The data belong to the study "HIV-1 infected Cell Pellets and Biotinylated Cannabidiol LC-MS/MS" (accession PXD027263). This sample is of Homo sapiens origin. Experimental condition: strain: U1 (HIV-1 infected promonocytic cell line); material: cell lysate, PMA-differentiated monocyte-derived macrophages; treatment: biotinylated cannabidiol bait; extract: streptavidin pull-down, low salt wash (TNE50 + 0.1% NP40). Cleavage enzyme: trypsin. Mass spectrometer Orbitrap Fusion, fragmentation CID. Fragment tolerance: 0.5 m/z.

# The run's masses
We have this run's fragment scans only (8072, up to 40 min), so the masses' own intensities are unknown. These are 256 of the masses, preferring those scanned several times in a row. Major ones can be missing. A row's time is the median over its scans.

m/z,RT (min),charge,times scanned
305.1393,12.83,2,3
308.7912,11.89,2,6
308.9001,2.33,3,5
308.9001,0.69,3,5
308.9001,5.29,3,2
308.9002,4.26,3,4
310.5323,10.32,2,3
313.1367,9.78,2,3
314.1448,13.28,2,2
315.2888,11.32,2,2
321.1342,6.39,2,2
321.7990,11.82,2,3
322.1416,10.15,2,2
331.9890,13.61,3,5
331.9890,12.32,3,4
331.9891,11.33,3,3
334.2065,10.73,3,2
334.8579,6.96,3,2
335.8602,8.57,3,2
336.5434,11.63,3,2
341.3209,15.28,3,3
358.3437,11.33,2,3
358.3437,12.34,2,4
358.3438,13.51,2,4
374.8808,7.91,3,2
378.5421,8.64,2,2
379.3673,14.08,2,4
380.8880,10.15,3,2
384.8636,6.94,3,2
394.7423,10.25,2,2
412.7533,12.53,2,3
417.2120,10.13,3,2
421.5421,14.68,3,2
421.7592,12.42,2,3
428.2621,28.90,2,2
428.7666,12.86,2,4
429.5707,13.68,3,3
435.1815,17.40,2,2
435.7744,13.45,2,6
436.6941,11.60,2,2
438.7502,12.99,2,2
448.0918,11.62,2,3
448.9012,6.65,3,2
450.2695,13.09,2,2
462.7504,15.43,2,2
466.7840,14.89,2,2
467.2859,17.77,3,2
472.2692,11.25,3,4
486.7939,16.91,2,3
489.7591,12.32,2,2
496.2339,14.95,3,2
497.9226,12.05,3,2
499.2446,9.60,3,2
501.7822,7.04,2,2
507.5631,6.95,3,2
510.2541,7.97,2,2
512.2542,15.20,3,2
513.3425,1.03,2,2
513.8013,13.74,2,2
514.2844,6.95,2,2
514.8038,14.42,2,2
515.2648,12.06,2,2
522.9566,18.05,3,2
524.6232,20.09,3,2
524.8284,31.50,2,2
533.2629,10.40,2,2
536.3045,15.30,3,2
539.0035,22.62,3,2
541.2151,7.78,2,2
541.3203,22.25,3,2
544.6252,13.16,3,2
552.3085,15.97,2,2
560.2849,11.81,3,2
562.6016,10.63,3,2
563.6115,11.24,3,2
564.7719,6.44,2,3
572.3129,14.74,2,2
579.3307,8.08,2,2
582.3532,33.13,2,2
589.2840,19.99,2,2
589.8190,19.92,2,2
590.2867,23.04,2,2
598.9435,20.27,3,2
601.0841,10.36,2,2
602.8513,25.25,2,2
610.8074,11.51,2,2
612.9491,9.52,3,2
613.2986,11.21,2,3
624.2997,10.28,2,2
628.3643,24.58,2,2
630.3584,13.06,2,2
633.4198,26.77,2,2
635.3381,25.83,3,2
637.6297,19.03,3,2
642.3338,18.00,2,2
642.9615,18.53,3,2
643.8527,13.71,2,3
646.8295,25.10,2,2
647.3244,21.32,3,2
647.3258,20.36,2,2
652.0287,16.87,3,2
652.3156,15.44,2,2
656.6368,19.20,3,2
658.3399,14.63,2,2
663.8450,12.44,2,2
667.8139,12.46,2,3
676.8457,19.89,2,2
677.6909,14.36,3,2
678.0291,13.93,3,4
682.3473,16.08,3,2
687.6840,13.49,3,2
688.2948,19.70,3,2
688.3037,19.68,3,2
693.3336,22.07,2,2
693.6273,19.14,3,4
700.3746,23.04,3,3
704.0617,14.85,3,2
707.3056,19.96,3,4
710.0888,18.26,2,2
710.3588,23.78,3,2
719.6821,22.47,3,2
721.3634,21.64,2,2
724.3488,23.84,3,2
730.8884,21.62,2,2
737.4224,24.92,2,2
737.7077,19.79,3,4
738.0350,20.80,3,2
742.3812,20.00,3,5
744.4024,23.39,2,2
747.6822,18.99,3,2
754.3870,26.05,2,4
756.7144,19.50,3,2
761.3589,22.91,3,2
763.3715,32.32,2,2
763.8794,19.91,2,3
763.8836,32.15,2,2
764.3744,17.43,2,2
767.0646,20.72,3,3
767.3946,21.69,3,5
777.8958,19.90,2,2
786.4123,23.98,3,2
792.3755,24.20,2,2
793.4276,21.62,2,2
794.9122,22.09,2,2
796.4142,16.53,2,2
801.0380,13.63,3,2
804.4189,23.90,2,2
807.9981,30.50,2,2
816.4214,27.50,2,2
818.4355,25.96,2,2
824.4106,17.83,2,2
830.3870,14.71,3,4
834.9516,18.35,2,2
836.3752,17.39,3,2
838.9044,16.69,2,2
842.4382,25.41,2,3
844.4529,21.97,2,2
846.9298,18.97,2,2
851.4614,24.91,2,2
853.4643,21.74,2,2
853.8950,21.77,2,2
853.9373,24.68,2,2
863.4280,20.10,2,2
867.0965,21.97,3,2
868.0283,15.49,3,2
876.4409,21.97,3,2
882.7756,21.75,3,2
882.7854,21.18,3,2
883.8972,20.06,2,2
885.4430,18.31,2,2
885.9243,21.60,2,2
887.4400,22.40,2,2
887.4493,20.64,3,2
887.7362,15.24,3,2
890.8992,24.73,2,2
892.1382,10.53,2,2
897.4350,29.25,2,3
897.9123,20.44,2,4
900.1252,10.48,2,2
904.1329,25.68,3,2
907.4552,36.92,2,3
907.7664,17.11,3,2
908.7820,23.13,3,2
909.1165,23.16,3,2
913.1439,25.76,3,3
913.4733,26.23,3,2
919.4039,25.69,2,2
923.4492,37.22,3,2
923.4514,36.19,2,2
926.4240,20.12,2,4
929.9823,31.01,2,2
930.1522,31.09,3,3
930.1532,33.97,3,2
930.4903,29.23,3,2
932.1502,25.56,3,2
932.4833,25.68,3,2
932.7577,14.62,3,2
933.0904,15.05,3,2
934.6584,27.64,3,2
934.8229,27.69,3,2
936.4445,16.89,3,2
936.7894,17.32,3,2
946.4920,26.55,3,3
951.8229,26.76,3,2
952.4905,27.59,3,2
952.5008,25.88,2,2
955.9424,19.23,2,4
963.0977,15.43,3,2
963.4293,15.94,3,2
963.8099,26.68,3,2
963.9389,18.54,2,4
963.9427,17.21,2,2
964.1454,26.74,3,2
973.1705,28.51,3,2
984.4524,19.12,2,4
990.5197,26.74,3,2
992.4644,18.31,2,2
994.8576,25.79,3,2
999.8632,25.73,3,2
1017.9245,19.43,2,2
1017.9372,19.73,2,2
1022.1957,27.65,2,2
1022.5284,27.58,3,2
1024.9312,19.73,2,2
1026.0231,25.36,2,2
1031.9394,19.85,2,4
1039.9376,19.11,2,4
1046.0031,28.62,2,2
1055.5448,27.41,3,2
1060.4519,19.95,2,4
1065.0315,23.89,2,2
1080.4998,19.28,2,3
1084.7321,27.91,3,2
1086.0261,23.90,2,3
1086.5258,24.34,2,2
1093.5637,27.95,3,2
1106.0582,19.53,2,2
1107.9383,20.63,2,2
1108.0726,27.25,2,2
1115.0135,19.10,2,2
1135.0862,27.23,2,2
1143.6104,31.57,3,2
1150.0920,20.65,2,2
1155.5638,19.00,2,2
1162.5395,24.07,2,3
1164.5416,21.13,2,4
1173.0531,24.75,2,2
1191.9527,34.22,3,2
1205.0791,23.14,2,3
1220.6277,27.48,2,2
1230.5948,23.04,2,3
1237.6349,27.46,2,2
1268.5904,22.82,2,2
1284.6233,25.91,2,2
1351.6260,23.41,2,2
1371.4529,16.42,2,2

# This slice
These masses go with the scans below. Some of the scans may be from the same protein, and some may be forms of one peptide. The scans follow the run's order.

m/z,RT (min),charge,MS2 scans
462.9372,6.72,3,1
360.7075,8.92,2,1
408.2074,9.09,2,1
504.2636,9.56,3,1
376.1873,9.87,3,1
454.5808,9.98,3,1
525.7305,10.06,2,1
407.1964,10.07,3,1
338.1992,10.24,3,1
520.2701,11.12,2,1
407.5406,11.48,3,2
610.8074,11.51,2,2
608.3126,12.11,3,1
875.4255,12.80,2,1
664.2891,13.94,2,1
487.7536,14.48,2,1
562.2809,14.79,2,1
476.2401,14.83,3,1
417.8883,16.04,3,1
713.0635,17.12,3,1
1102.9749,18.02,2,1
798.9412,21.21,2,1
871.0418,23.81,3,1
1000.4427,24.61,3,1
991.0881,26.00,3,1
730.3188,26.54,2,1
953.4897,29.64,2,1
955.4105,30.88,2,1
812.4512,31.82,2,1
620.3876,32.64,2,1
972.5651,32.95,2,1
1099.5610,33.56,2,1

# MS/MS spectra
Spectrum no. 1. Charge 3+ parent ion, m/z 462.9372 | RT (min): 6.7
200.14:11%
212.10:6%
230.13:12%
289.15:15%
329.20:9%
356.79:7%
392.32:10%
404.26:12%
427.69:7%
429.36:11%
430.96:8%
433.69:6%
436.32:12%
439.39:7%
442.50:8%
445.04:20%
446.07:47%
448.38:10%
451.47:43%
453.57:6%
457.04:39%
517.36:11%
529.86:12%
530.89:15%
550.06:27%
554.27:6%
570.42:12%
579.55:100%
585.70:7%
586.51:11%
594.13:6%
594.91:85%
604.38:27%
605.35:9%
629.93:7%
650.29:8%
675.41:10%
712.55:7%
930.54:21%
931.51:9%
Fragment matches: 200.14: y(2)-H2O, 212.10: b(2)-H2O, 230.13: b(2), 289.15: y(3), 329.20: b(3) or y(7)-H2O^2, 356.79: b(7)^2, 392.32: b(8)^2, 404.26: y(4), 429.36: a(4) or y(13)^3, 439.39: b(4)-H2O, 457.04: p-H2O^3, 517.36: y(5), 529.86: y(11)^2, 550.06: b(11)^2, 554.27: b(5), 570.42: y(12)-H2O^2, 579.55: y(12)^2, 585.70: b(12)^2, 604.38: y(6), 605.35: y(6) iso1, 675.41: y(7), 712.55: b(7), 930.54: y(10), 931.51: y(10) iso1
ID: TKVKPSAASIDAAK - secure

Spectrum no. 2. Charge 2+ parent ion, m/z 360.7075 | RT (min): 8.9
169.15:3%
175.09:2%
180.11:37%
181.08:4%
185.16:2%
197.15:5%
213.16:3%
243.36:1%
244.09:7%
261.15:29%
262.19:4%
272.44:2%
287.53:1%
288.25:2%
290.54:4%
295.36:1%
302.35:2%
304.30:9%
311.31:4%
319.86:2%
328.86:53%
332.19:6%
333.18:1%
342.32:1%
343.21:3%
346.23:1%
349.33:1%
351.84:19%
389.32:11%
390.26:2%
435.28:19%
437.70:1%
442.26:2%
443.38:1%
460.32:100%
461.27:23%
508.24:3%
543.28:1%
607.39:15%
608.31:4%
Fragment matches: 261.15: b(2) or y(3), 304.30: a(3), 332.19: b(3), 351.84: p-H2O^2, 389.32: y(4), 390.26: y(4) iso1, 460.32: y(5), 461.27: y(5) iso1
ID: PYAKGGK - favoured; or LM[Oxidation]GAGKK - outside chance
The evidence is split between these peptides.

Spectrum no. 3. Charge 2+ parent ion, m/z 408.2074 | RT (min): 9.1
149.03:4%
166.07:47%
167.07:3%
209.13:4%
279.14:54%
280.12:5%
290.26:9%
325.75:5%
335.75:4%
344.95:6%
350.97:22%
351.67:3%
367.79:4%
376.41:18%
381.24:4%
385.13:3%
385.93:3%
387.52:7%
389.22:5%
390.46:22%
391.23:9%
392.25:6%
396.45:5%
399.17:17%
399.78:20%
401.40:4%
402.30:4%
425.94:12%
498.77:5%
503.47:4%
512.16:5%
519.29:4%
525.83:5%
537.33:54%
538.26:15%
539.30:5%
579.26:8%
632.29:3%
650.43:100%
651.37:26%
Fragment matches: 166.07: y(1), 209.13: b(2), 279.14: y(2), 389.22: y(3)-H2O, 399.17: p-H2O^2, 519.29: b(5)-H2O, 537.33: b(5), 538.26: b(5) iso1, 632.29: b(6)-H2O, 650.43: b(6), 651.37: b(6) iso1
ID: AHSIQIM[Oxidation] - probable

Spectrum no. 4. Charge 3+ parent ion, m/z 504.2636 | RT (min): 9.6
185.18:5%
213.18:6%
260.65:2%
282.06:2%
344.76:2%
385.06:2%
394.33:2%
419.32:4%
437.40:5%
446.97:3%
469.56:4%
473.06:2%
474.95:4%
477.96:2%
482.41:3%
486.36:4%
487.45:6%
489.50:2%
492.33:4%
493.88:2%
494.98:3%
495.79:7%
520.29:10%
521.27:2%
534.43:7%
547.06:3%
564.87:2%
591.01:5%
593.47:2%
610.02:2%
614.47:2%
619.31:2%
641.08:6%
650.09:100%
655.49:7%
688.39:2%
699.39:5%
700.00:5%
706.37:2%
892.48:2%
Fragment matches: 185.18: a(2), 213.18: b(2), 419.32: y(4), 446.97: b(8)^2, 520.29: y(5), 521.27: y(5) iso1, 547.06: b(10)^2, 619.31: y(6), 650.09: y(12)^2, 699.39: y(13)^2, 706.37: y(7), 892.48: b(8)
ID: IVADKDYSVTANSK - secure

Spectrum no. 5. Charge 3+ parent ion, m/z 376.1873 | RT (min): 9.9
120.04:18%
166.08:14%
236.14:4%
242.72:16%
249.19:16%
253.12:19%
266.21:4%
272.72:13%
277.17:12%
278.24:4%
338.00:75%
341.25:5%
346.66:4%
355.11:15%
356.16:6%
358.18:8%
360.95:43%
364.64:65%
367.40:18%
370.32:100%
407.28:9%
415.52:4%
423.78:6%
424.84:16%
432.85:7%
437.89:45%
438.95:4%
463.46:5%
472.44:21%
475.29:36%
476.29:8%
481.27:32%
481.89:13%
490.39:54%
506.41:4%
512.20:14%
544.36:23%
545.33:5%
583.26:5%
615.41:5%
Fragment matches: 120.04: F immonium, 166.08: y(1), 253.12: b(2), 272.72: y(4)^2, 338.00: y(8)^3, 358.18: y(6)^2, 360.95: b(6)^2, 370.32: p-H2O^3, 407.28: y(3), 424.84: b(7)^2, 437.89: y(7)^2, 472.44: b(8)-H2O^2, 481.27: b(8)^2, 506.41: y(8)^2, 512.20: b(4), 544.36: y(4), 545.33: y(4) iso1, 583.26: b(5), 615.41: y(5)
ID: DHC[Carbamidomethyl]VAHKLF - secure

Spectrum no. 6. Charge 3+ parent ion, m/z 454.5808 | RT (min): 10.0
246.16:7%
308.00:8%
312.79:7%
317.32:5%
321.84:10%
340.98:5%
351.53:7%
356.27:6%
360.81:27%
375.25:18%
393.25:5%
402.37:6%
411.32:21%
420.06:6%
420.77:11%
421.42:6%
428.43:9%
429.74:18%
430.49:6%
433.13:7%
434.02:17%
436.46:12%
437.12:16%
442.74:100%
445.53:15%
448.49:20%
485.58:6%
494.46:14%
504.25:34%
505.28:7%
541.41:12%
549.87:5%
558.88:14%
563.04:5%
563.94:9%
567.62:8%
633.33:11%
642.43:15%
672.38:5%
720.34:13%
Fragment matches: 246.16: y(2), 317.32: y(5)^2, 321.84: b(6)^2, 356.27: b(7)-H2O^2, 360.81: y(6)^2, 375.25: y(3), 411.32: y(7)^2 or b(4)-NH3, 420.77: b(8)-H2O^2, 428.43: b(4), 429.74: b(8)^2, 494.46: b(9)^2, 504.25: y(4), 505.28: y(4) iso1, 541.41: b(5), 558.88: b(10)^2 or y(10)-H2O^2, 633.33: y(5), 642.43: b(6), 720.34: y(6)
ID: VKVTLTSEEEAR - secure

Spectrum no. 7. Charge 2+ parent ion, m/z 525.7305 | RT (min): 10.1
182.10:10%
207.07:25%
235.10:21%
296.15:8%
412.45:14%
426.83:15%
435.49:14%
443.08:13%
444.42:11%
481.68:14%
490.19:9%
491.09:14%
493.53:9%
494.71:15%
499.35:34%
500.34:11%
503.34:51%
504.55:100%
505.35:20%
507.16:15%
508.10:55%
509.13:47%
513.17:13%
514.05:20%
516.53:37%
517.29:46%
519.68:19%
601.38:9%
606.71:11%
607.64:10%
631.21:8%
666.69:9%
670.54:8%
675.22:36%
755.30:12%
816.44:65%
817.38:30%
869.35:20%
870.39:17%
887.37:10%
Fragment matches: 182.10: y(1), 207.07: a(2), 235.10: b(2), 296.15: y(2), 444.42: y(8)^2, 631.21: y(5), 755.30: b(7), 816.44: y(7), 817.38: y(7) iso1, 869.35: b(8), 887.37: y(8)
ID: YAGKDGYNY - secure

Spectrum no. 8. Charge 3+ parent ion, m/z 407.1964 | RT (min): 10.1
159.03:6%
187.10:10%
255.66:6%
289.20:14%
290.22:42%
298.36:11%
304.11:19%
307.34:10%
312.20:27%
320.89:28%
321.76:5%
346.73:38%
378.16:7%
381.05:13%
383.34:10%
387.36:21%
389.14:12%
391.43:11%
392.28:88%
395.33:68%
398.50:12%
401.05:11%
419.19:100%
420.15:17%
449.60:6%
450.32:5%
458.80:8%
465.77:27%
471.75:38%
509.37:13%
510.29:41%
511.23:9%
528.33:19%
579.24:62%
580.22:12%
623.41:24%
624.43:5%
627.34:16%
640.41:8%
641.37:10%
Fragment matches: 255.66: b(4)-H2O^2, 290.22: y(4)^2, 304.11: y(2), 312.20: b(5)-H2O^2, 346.73: y(5)^2, 392.28: b(6)-H2O^2, 419.19: y(3), 420.15: y(3) iso1, 458.80: b(7)^2 or y(7)-H2O^2, 528.33: b(4), 579.24: y(4), 580.22: y(4) iso1, 641.37: b(5)
ID: ERLELC[Carbamidomethyl]DER - secure

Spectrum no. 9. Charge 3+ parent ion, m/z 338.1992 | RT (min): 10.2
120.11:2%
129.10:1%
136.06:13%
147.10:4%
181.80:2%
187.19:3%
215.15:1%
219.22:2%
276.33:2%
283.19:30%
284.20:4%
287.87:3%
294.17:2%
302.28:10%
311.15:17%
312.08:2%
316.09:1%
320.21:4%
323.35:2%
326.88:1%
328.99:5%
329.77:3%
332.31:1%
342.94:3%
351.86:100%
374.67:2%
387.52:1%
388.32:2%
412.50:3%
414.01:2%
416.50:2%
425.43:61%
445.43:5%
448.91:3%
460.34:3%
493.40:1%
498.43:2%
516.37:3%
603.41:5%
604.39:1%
Fragment matches: 136.06: Y immonium, 147.10: y(1), 283.19: a(2), 302.28: y(5)^2, 311.15: b(2), 351.86: y(6)^2, 388.32: y(3), 425.43: y(7)^2, 516.37: y(4), 603.41: y(5), 604.39: y(5) iso1
ID: YFVSQLKK - secure

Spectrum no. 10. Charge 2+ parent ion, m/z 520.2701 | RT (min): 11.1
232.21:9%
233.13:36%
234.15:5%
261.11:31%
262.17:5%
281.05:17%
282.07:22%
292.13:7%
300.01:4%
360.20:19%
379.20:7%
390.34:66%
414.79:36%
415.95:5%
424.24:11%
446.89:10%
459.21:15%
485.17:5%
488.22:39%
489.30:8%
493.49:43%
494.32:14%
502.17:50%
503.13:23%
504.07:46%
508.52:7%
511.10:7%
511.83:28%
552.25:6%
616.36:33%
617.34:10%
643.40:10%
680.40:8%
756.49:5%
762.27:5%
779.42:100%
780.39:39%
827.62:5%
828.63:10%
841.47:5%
Fragment matches: 232.21: y(2), 233.13: a(2), 261.11: b(2), 360.20: y(3), 390.34: y(6)^2, 424.24: b(3), 446.89: y(7)^2, 488.22: y(4), 489.30: y(4) iso1, 552.25: b(4), 616.36: y(5), 617.34: y(5) iso1, 680.40: b(5), 779.42: y(6), 780.39: y(6) iso1
ID: FLYQQQGR - secure

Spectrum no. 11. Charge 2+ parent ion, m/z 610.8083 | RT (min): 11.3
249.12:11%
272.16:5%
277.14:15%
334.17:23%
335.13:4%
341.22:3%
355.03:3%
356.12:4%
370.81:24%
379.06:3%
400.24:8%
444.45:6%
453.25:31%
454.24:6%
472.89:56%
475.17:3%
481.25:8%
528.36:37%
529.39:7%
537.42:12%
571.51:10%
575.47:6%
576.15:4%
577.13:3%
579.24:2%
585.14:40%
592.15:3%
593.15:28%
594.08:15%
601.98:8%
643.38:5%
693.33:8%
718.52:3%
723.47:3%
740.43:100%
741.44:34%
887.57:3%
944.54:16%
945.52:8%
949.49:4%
Fragment matches: 249.12: a(2), 272.16: y(2), 277.14: b(2), 334.17: b(3), 370.81: y(6)^2, 400.24: y(3), 444.45: y(7)^2, 453.25: a(4), 472.89: y(8)^2, 481.25: b(4), 528.36: y(4), 529.39: y(4) iso1, 537.42: y(9)^2, 601.98: p-H2O^2, 643.38: y(5), 693.33: b(6), 723.47: y(6)-NH3, 740.43: y(6), 741.44: y(6) iso1, 887.57: y(7), 944.54: y(8), 945.52: y(8) iso1, 949.49: b(8)
ID: FEGFPDKQPR - secure

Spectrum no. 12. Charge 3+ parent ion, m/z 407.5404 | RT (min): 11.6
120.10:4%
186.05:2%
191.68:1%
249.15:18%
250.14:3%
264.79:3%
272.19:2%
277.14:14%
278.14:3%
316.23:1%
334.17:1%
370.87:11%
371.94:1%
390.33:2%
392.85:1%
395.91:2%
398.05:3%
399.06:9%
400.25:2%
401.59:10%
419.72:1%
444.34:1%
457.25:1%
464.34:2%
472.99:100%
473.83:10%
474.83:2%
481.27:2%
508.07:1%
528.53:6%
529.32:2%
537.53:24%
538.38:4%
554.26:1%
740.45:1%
Same neutral mass as scan 11, at another charge and at about the same time. The peaks in common include scan 11's b(2), y(6), y(6)^2, y(8)^2 and y(9)^2.
Fragment matches: 249.15: a(2), 264.79: y(4)^2, 277.14: b(2), 370.87: y(6)^2, 401.59: p-H2O^3, 472.99: y(8)^2, 537.53: y(9)^2, 740.45: y(6)
ID: FEGFPDKQPR - secure

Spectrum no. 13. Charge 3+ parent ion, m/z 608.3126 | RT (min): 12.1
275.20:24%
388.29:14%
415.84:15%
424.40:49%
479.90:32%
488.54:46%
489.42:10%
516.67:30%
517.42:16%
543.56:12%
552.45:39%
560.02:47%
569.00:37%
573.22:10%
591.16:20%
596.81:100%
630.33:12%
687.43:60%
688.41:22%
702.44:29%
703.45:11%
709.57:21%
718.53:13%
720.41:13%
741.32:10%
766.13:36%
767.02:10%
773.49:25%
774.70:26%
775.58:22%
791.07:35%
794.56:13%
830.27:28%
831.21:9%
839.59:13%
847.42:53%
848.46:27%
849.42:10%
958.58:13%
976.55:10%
Fragment matches: 275.20: y(3), 388.29: y(4), 415.84: b(8)-H2O^2 or y(8)-NH3^2, 424.40: y(8)^2, 488.54: y(9)^2, 516.67: y(10)^2, 552.45: y(11)^2, 569.00: b(10)^2, 630.33: y(6), 687.43: y(7), 688.41: y(7) iso1, 702.44: b(6)-H2O, 709.57: b(13)-H2O^2, 718.53: b(13)^2, 720.41: b(6), 741.32: y(14)^2, 766.13: b(14)-H2O^2, 773.49: b(7)-H2O, 791.07: y(15)^2, 794.56: b(15)-H2O^2, 847.42: y(8) or y(16)^2, 958.58: b(9)-H2O, 976.55: b(9)
ID: EIVHIQAGQC[Carbamidomethyl]GNQIGAK - uncertain; or EIVHLQAGQC[Carbamidomethyl]GNQIGAK - uncertain
I/L variants: identical fragment masses.

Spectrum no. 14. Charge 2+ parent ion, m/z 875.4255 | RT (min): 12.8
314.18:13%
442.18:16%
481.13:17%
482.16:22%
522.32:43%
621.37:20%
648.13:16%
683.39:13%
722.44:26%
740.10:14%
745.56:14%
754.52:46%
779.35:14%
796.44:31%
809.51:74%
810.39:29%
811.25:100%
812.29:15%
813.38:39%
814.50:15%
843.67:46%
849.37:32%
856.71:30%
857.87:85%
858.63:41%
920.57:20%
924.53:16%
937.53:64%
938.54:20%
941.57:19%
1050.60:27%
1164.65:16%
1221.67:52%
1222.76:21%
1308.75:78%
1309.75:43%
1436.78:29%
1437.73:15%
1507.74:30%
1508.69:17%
Fragment matches: 314.18: b(3), 442.18: b(4), 522.32: y(4), 621.37: y(5), 683.39: b(7)-NH3, 722.44: y(6), 745.56: y(14)-H2O^2, 754.52: y(14)^2, 796.44: b(8)-NH3, 809.51: y(7), 810.39: y(7) iso1, 813.38: b(8), 814.50: b(8) iso1, 920.57: y(8)-NH3, 924.53: b(9)-NH3, 937.53: y(8), 938.54: y(8) iso1, 941.57: b(9), 1050.60: y(9), 1164.65: y(10), 1221.67: y(11), 1222.76: y(11) iso1, 1308.75: y(12), 1309.75: y(12) iso1, 1436.78: y(13), 1437.73: y(13) iso1, 1507.74: y(14), 1508.69: y(14) iso1
ID: NQAQSGNIQSTVM[Oxidation]LDK - secure

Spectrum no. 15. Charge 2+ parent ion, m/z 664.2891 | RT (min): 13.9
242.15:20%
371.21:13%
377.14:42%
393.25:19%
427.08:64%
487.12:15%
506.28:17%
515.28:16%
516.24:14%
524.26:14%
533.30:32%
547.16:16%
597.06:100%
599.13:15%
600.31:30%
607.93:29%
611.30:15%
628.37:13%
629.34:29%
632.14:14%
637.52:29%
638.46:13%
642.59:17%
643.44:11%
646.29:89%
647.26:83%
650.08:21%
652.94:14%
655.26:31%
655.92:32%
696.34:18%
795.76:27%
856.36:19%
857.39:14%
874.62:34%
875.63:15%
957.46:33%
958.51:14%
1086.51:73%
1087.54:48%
Fragment matches: 242.15: b(2), 371.21: b(3), 506.28: y(3)-H2O, 524.26: y(3), 607.93: y(9)^2, 655.26: p-H2O^2, 696.34: y(5), 856.36: y(6), 957.46: y(7), 958.51: y(7) iso1, 1086.51: y(8), 1087.54: y(8) iso1
ID: IQETC[Carbamidomethyl]GDWYR - secure

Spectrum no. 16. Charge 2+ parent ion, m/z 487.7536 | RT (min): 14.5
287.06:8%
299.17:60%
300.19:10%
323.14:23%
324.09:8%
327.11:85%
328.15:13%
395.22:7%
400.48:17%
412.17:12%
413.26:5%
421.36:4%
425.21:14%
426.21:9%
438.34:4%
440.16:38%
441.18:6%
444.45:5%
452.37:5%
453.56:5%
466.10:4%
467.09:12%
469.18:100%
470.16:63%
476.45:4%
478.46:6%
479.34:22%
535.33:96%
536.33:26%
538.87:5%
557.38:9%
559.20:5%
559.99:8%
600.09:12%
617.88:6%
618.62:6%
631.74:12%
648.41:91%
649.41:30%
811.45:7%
Fragment matches: 299.17: a(2), 327.11: b(2), 412.17: a(3), 438.34: y(3), 440.16: b(3), 441.18: b(3) iso1, 535.33: y(4), 536.33: y(4) iso1, 648.41: y(5), 649.41: y(5) iso1
ID: YYIPQYK - probable

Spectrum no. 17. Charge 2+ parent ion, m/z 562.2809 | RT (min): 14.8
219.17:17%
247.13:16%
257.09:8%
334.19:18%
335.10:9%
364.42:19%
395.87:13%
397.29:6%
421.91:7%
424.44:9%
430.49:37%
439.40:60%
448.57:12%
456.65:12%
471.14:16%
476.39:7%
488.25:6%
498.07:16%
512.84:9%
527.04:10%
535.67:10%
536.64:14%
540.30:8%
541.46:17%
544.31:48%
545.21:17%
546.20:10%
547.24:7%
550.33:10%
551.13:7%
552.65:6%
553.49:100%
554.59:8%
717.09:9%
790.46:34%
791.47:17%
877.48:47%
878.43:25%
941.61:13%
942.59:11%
Fragment matches: 219.17: a(2), 247.13: b(2), 334.19: b(3), 395.87: y(6)^2, 439.40: y(7)^2, 512.84: y(8)^2, 553.49: p-H2O^2, 790.46: y(6), 791.47: y(6) iso1, 877.48: y(7), 878.43: y(7) iso1
ID: VFSPDQFQR - probable

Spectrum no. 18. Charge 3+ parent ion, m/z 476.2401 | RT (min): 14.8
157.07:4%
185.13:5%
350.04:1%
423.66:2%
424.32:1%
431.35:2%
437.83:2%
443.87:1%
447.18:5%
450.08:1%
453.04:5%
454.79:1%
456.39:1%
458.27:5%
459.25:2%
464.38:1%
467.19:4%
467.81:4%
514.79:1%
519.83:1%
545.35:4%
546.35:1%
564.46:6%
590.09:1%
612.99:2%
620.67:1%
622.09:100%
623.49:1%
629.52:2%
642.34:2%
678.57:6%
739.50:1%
Fragment matches: 157.07: a(2), 185.13: b(2), 447.18: y(3), 564.46: y(9)^2, 622.09: y(10)^2, 678.57: y(11)^2
ID: ALDVM[Oxidation]VSTFHKY - secure

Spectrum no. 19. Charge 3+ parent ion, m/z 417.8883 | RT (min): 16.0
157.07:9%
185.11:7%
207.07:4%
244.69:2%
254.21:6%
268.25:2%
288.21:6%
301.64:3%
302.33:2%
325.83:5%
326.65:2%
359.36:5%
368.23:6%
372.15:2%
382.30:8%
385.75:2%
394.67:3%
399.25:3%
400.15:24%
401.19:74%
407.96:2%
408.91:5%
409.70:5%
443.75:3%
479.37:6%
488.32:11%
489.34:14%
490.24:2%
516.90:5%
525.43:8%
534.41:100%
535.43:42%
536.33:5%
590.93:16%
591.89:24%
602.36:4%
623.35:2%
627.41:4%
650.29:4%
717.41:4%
Fragment matches: 157.07: a(2), 185.11: b(2), 325.83: b(7)^2, 359.36: y(6)^2, 382.30: b(8)^2, 400.15: y(7)-H2O^2, 408.91: y(7)^2, 479.37: b(10)^2, 489.34: y(4), 490.24: y(4) iso1, 534.41: y(10)^2, 590.93: y(11)^2, 602.36: y(5), 650.29: b(7), 717.41: y(6)
ID: ALGHGVDLGHIY - secure

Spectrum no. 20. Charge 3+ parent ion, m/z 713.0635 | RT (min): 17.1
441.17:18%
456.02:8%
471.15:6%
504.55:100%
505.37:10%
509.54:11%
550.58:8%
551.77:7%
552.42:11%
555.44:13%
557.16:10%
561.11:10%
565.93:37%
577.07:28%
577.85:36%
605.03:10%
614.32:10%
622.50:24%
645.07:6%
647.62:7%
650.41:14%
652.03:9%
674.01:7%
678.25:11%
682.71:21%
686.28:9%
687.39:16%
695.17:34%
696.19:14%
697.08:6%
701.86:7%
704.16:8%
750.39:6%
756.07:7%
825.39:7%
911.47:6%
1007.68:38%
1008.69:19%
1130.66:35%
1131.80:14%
Fragment matches: 441.17: b(4)-NH3, 456.02: y(8)^2, 471.15: y(4)-H2O, 504.55: y(9)^2, 509.54: b(9)^2, 561.11: y(10)^2, 565.93: b(10)^2, 614.32: b(11)^2, 1007.68: y(9), 1008.69: y(9) iso1, 1130.66: b(10), 1131.80: b(10) iso1
ID: LSKETSEELLPPPVQTQIK - uncertain

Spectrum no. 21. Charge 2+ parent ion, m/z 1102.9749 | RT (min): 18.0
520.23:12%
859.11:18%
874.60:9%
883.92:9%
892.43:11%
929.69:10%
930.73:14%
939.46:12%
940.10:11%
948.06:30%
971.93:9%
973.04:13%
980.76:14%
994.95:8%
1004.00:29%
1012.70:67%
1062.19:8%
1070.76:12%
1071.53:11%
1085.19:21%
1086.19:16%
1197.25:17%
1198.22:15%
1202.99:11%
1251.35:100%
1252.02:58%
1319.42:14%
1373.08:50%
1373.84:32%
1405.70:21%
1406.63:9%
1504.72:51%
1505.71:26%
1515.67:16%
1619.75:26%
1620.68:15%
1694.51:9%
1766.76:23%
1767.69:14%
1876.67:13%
Fragment matches: 883.92: b(15)^2, 929.69: y(15)^2, 948.06: b(16)^2, 973.04: y(16)^2, 1012.70: b(17)^2, 1405.70: b(12), 1406.63: b(12) iso1, 1504.72: b(13), 1505.71: b(13) iso1, 1515.67: y(12), 1619.75: b(14), 1620.68: b(14) iso1, 1766.76: b(15), 1767.69: b(15) iso1
ID: LM[Oxidation]SNLDSNRDNEVDFQEY - secure

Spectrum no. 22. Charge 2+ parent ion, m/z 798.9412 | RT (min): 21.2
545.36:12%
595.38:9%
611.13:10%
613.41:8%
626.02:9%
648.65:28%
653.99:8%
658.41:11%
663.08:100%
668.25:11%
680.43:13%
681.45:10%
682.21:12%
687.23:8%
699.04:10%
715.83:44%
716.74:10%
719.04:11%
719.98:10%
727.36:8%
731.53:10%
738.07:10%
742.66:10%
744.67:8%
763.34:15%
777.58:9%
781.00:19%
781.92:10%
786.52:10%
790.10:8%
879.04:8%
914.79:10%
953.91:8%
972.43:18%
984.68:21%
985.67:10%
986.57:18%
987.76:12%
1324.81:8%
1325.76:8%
Fragment matches: 545.36: y(5), 653.99: y(12)-H2O^2, 658.41: y(6), 663.08: y(12)^2, 680.43: b(8)-H2O, 727.36: y(14)^2, 786.52: y(7), 790.10: p-H2O^2, 986.57: y(9), 987.76: y(9) iso1, 1324.81: y(12), 1325.76: y(12) iso1
ID: GSGAPQLSLQIGDVVR - favoured

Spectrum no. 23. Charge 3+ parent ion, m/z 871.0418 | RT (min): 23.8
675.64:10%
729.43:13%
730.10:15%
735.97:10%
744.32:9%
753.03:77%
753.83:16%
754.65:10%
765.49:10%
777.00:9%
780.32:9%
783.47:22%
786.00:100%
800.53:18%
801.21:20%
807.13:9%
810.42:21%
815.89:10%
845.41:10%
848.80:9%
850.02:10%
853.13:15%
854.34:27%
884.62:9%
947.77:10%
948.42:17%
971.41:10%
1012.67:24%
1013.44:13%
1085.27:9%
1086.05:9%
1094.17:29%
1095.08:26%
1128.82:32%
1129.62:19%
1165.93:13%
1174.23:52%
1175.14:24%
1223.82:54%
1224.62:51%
Fragment matches: 753.03: b(13)^2, 810.42: b(14)^2, 845.41: y(6), 947.77: b(16)^2, 1012.67: b(17)^2, 1094.17: b(18)^2, 1174.23: b(19)^2, 1223.82: b(20)^2
ID: LM[Oxidation]SNLDSNRDNEVDFQEYC[Carbamidomethyl]VF - probable

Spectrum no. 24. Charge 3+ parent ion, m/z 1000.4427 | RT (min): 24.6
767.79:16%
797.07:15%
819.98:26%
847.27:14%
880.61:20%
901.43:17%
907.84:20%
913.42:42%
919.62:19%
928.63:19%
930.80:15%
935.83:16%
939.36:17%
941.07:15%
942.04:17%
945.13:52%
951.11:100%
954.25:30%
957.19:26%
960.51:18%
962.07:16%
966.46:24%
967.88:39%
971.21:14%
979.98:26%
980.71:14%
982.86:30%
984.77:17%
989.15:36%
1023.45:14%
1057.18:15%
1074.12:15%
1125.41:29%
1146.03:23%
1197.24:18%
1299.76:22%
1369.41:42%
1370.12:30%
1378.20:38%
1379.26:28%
Fragment matches: 954.25: y(20)^2, 966.46: y(11), 979.98: b(17)-H2O^2, 989.15: b(17)^2, 1023.45: y(12), 1125.41: b(21)^2, 1197.24: b(23)^2, 1378.20: b(27)^2
ID: EAESC[Carbamidomethyl]DC[Carbamidomethyl]LQGFQLTHSLGGGTGSGM[Oxidation]GTLL - favoured

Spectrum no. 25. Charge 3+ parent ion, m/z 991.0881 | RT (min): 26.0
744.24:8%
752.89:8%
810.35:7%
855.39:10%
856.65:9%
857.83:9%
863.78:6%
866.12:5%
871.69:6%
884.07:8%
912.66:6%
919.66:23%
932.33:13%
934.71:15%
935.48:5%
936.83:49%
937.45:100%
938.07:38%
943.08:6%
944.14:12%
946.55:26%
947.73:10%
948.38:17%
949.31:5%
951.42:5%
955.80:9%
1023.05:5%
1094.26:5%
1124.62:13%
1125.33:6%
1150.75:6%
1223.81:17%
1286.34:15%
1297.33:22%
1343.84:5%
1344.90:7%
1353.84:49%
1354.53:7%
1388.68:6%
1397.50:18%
Against scan 23, the neutral mass is about 360.14 Da heavier. The peaks in common include that scan's b(13)^2, b(14)^2, b(18)^2 and b(20)^2. Shifted by that mass, divided by the ion's charge: scan 23's b(19)^2 to 1353.84 (b(22)^2 here).
Fragment matches: 752.89: b(13)^2, 810.35: b(14)^2, 884.07: b(15)^2, 948.38: y(7), 949.31: y(7) iso1, 1094.26: b(18)^2, 1223.81: b(20)^2, 1297.33: b(21)^2, 1353.84: b(22)^2, 1397.50: b(23)^2
ID: LM[Oxidation]SNLDSNRDNEVDFQEYC[Carbamidomethyl]VFLSC[Carbamidomethyl] - probable

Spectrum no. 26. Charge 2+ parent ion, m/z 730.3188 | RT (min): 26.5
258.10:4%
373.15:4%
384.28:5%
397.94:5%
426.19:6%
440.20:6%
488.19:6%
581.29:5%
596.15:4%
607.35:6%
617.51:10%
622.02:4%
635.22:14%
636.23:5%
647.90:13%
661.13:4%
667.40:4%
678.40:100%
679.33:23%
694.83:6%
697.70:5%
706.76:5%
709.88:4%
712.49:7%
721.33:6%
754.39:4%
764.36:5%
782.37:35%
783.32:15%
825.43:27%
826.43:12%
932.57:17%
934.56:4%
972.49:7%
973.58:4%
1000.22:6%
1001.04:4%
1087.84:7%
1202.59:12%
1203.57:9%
Fragment matches: 258.10: b(2), 373.15: b(3), 488.19: b(4), 581.29: y(5), 607.35: a(5), 635.22: b(5), 636.23: b(5) iso1, 647.90: b(11)^2, 678.40: y(6), 679.33: y(6) iso1, 694.83: y(11)^2, 721.33: p-H2O^2, 754.39: a(6), 764.36: b(6)-H2O, 782.37: b(6), 783.32: b(6) iso1, 825.43: y(7), 826.43: y(7) iso1, 972.49: y(8), 973.58: y(8) iso1, 1202.59: y(10), 1203.57: y(10) iso1
ID: AWDDFFPGSDRF - secure

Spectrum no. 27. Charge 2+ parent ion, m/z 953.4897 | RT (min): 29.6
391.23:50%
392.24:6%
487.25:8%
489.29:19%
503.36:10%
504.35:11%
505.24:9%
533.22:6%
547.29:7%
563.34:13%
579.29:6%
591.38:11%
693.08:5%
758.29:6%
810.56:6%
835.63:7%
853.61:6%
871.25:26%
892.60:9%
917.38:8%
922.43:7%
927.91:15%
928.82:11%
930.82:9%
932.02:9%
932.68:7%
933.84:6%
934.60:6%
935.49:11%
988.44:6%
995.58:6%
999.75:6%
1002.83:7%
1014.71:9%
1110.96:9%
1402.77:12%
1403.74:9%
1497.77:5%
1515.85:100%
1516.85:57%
Fragment matches: 391.23: y(4), 392.24: y(4) iso1, 504.35: y(5), 810.56: b(8), 892.60: y(9), 1014.71: b(10), 1402.77: b(14), 1403.74: b(14) iso1, 1497.77: b(15)-H2O, 1515.85: b(15), 1516.85: b(15) iso1
ID: IIGLDQVAGM[Oxidation]SETALPGAF - uncertain

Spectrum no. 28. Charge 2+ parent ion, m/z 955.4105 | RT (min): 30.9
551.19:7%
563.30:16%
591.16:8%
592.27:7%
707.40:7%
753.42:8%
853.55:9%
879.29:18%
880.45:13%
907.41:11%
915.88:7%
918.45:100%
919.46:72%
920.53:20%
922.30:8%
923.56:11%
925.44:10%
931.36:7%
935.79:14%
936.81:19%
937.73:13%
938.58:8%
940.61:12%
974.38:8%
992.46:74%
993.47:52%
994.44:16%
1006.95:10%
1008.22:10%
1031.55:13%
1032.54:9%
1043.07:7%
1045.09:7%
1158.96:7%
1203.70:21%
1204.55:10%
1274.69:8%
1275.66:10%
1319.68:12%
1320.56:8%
Fragment matches: 591.16: y(4), 707.40: b(6), 879.29: b(8), 880.45: b(8) iso1, 918.45: y(7), 919.46: y(7) iso1, 974.38: b(9)-H2O, 992.46: b(9), 993.47: b(9) iso1, 1031.55: y(8), 1032.54: y(8) iso1, 1203.70: y(10), 1204.55: y(10) iso1, 1274.69: y(11), 1319.68: b(12), 1320.56: b(12) iso1
ID: EVDYEAGDIPTEWEAW - probable

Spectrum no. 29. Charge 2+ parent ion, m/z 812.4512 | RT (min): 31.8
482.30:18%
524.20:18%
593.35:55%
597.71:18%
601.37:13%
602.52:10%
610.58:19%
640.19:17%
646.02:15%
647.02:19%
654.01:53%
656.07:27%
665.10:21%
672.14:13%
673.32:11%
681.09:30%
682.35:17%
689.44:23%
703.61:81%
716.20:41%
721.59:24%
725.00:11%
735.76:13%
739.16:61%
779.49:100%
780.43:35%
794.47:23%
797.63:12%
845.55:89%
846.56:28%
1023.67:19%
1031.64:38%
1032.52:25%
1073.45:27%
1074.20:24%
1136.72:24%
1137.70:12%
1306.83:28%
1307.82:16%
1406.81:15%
Fragment matches: 593.35: b(6), 601.37: y(6), 654.01: b(12)^2, 703.61: b(13)^2, 739.16: b(14)^2, 779.49: b(7), 780.43: b(7) iso1, 845.55: y(8), 846.56: y(8) iso1, 1023.67: b(9), 1031.64: y(9), 1032.52: y(9) iso1, 1136.72: b(10), 1137.70: b(10) iso1, 1306.83: b(12), 1307.82: b(12) iso1
ID: SHLAALWPFLGIVAE - secure

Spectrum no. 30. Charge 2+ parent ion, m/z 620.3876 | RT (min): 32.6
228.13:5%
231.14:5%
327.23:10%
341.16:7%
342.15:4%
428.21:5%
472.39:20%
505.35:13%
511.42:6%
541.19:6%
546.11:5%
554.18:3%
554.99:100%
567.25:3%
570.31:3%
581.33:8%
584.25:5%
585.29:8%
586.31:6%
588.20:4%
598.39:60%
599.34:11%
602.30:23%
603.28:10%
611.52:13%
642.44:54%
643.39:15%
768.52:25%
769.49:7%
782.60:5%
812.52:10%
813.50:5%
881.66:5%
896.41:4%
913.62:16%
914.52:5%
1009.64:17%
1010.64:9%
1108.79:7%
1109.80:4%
Fragment matches: 228.13: b(2), 231.14: y(2), 327.23: b(3), 428.21: b(4), 472.39: y(5), 570.31: a(6), 581.33: b(6)-NH3, 585.29: y(6), 598.39: b(6), 599.34: b(6) iso1, 611.52: p-H2O^2, 642.44: y(7), 643.39: y(7) iso1, 768.52: b(8), 769.49: b(8) iso1, 812.52: y(9), 813.50: y(9) iso1, 896.41: b(10), 913.62: y(10), 914.52: y(10) iso1, 1009.64: b(11), 1010.64: b(11) iso1, 1108.79: b(12), 1109.80: b(12) iso1
ID: NIVTGLGIGALVL - secure

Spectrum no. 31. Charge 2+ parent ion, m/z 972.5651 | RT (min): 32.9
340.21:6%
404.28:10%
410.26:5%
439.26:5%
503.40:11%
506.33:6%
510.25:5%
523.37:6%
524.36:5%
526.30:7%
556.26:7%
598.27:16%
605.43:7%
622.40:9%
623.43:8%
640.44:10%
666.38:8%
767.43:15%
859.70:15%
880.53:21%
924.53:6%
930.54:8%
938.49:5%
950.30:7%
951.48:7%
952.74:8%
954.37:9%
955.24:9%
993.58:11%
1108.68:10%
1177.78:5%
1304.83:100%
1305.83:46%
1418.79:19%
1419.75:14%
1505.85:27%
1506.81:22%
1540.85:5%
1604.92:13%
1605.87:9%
Fragment matches: 340.21: b(3), 404.28: y(3), 439.26: b(4), 503.40: y(4), 526.30: b(5), 622.40: b(6)-H2O, 640.44: b(6), 666.38: y(5), 767.43: y(6), 859.70: y(15)^2, 880.53: y(7), 993.58: y(8), 1108.68: y(9), 1177.78: b(11), 1304.83: y(11), 1305.83: y(11) iso1, 1418.79: y(12), 1419.75: y(12) iso1, 1505.85: y(13), 1506.81: y(13) iso1, 1540.85: b(14), 1604.92: y(14), 1605.87: y(14) iso1
ID: LLIVSNPVDILTYVAWK - probable; or LIIVSNPVDILTYVAWK - outside chance
I/L variants: identical fragment masses.

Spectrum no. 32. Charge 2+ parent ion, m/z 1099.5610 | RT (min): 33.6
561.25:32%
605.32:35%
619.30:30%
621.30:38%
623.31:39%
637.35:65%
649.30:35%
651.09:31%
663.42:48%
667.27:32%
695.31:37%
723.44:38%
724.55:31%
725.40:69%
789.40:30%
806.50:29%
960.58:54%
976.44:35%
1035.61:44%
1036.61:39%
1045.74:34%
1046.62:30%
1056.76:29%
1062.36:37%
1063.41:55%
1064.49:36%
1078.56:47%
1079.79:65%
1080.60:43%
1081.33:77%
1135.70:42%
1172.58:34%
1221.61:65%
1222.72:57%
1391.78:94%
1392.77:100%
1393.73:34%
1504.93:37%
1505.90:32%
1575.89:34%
Fragment matches: 605.32: b(5)-NH3 or y(5)-H2O, 623.31: y(5), 789.40: b(7)-NH3, 806.50: b(7), 976.44: b(9), 1035.61: y(9), 1063.41: b(10), 1064.49: b(10) iso1, 1221.61: y(11), 1222.72: y(11) iso1, 1391.78: y(13), 1392.77: y(13) iso1, 1504.93: y(14), 1505.90: y(14) iso1, 1575.89: y(15)
ID: GYTNWAIGLSVADLIESM[Oxidation]LK at M+1 - favoured

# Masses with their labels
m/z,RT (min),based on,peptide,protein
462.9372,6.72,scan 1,TKVKPSAASIDAAK,"Streptavidin (P22629) of Streptomyces avidinii, a contaminant"
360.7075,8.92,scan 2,PYAKGGK (uncertain),"ATP5F1B, if the peptide is right"
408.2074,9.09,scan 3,AHSIQIM[Oxidation],RPL18A
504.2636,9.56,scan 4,IVADKDYSVTANSK,LDHB
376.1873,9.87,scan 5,DHC[Carbamidomethyl]VAHKLF,UQCRH (or a close relative)
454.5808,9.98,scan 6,VKVTLTSEEEAR,LDHA
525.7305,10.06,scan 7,YAGKDGYNY,S100A11
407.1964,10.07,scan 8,ERLELC[Carbamidomethyl]DER,UQCRH
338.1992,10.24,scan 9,YFVSQLKK,RPL18A
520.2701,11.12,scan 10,FLYQQQGR,CD74
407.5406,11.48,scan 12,FEGFPDKQPR,S100A4
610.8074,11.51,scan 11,FEGFPDKQPR,S100A4
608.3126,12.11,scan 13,EIVHIQAGQC[Carbamidomethyl]GNQIGAK (I or L uncertain),TUBB (or a close relative)
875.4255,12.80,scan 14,NQAQSGNIQSTVM[Oxidation]LDK,STAT1
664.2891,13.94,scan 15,IQETC[Carbamidomethyl]GDWYR,DOCK2
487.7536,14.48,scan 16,YYIPQYK,NDUFAF2
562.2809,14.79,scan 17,VFSPDQFQR,METTL9
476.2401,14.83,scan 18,ALDVM[Oxidation]VSTFHKY,S100A4
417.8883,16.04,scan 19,ALGHGVDLGHIY,PTGS1
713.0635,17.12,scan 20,LSKETSEELLPPPVQTQIK (uncertain),"NDUFAF2, if the peptide is right"
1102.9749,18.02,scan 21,LM[Oxidation]SNLDSNRDNEVDFQEY,S100A4
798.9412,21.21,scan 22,GSGAPQLSLQIGDVVR (uncertain),"DOCK2, if the peptide is right"
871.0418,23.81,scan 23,LM[Oxidation]SNLDSNRDNEVDFQEYC[Carbamidomethyl]VF,S100A4
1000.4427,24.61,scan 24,EAESC[Carbamidomethyl]DC[Carbamidomethyl]LQGFQLTHSLGGGTGSGM[Oxidation]GTLL (uncertain),"TUBB (or a close relative), if the peptide is right"
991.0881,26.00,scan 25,LM[Oxidation]SNLDSNRDNEVDFQEYC[Carbamidomethyl]VFLSC[Carbamidomethyl],S100A4
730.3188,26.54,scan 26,AWDDFFPGSDRF,ARL6IP5
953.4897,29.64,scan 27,IIGLDQVAGM[Oxidation]SETALPGAF (uncertain),"MYH9, if the peptide is right"
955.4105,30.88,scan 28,EVDYEAGDIPTEWEAW,NDUFAF2
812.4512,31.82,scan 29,SHLAALWPFLGIVAE,BSG
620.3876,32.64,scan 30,NIVTGLGIGALVL,COA3
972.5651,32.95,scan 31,LLIVSNPVDILTYVAWK,LDHA (or a close relative)
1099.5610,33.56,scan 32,GYTNWAIGLSVADLIESM[Oxidation]LK at M+1 (uncertain),"LDHB, if the peptide is right"

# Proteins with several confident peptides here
- Scans 3 and 9: 2 peptides of Large ribosomal subunit protein eL20 (RPL18A, Q02543). These scans cover residues 46-53 and 121-127 of its 176 residues.
- Scans 5 and 8: 2 peptides of Cytochrome b-c1 complex subunit 6, mitochondrial (UQCRH, P07919). These scans cover residues 48-56 and 79-87 of its 91 residues. 1 of the peptides could also come from a close relative.
- Scans 6 and 31: 2 peptides of L-lactate dehydrogenase A chain (LDHA, P00338). These scans cover residues 133-149 and 304-315 of its 332 residues. 1 of the peptides could also come from a close relative.
- Scans 11, 12, 18, 21, 23 and 25: 5 peptides of Protein S100-A4 (S100A4, P26447). These scans cover residues 8-19, 58-81 and 90-99 of its 101 residues.
- Scans 16 and 28: 2 peptides of NADH dehydrogenase [ubiquinone] 1 alpha subcomplex assembly factor 2 (NDUFAF2, Q8N183). These scans cover residues 33-39 and 59-74 of its 169 residues. Scan 20 may belong here too.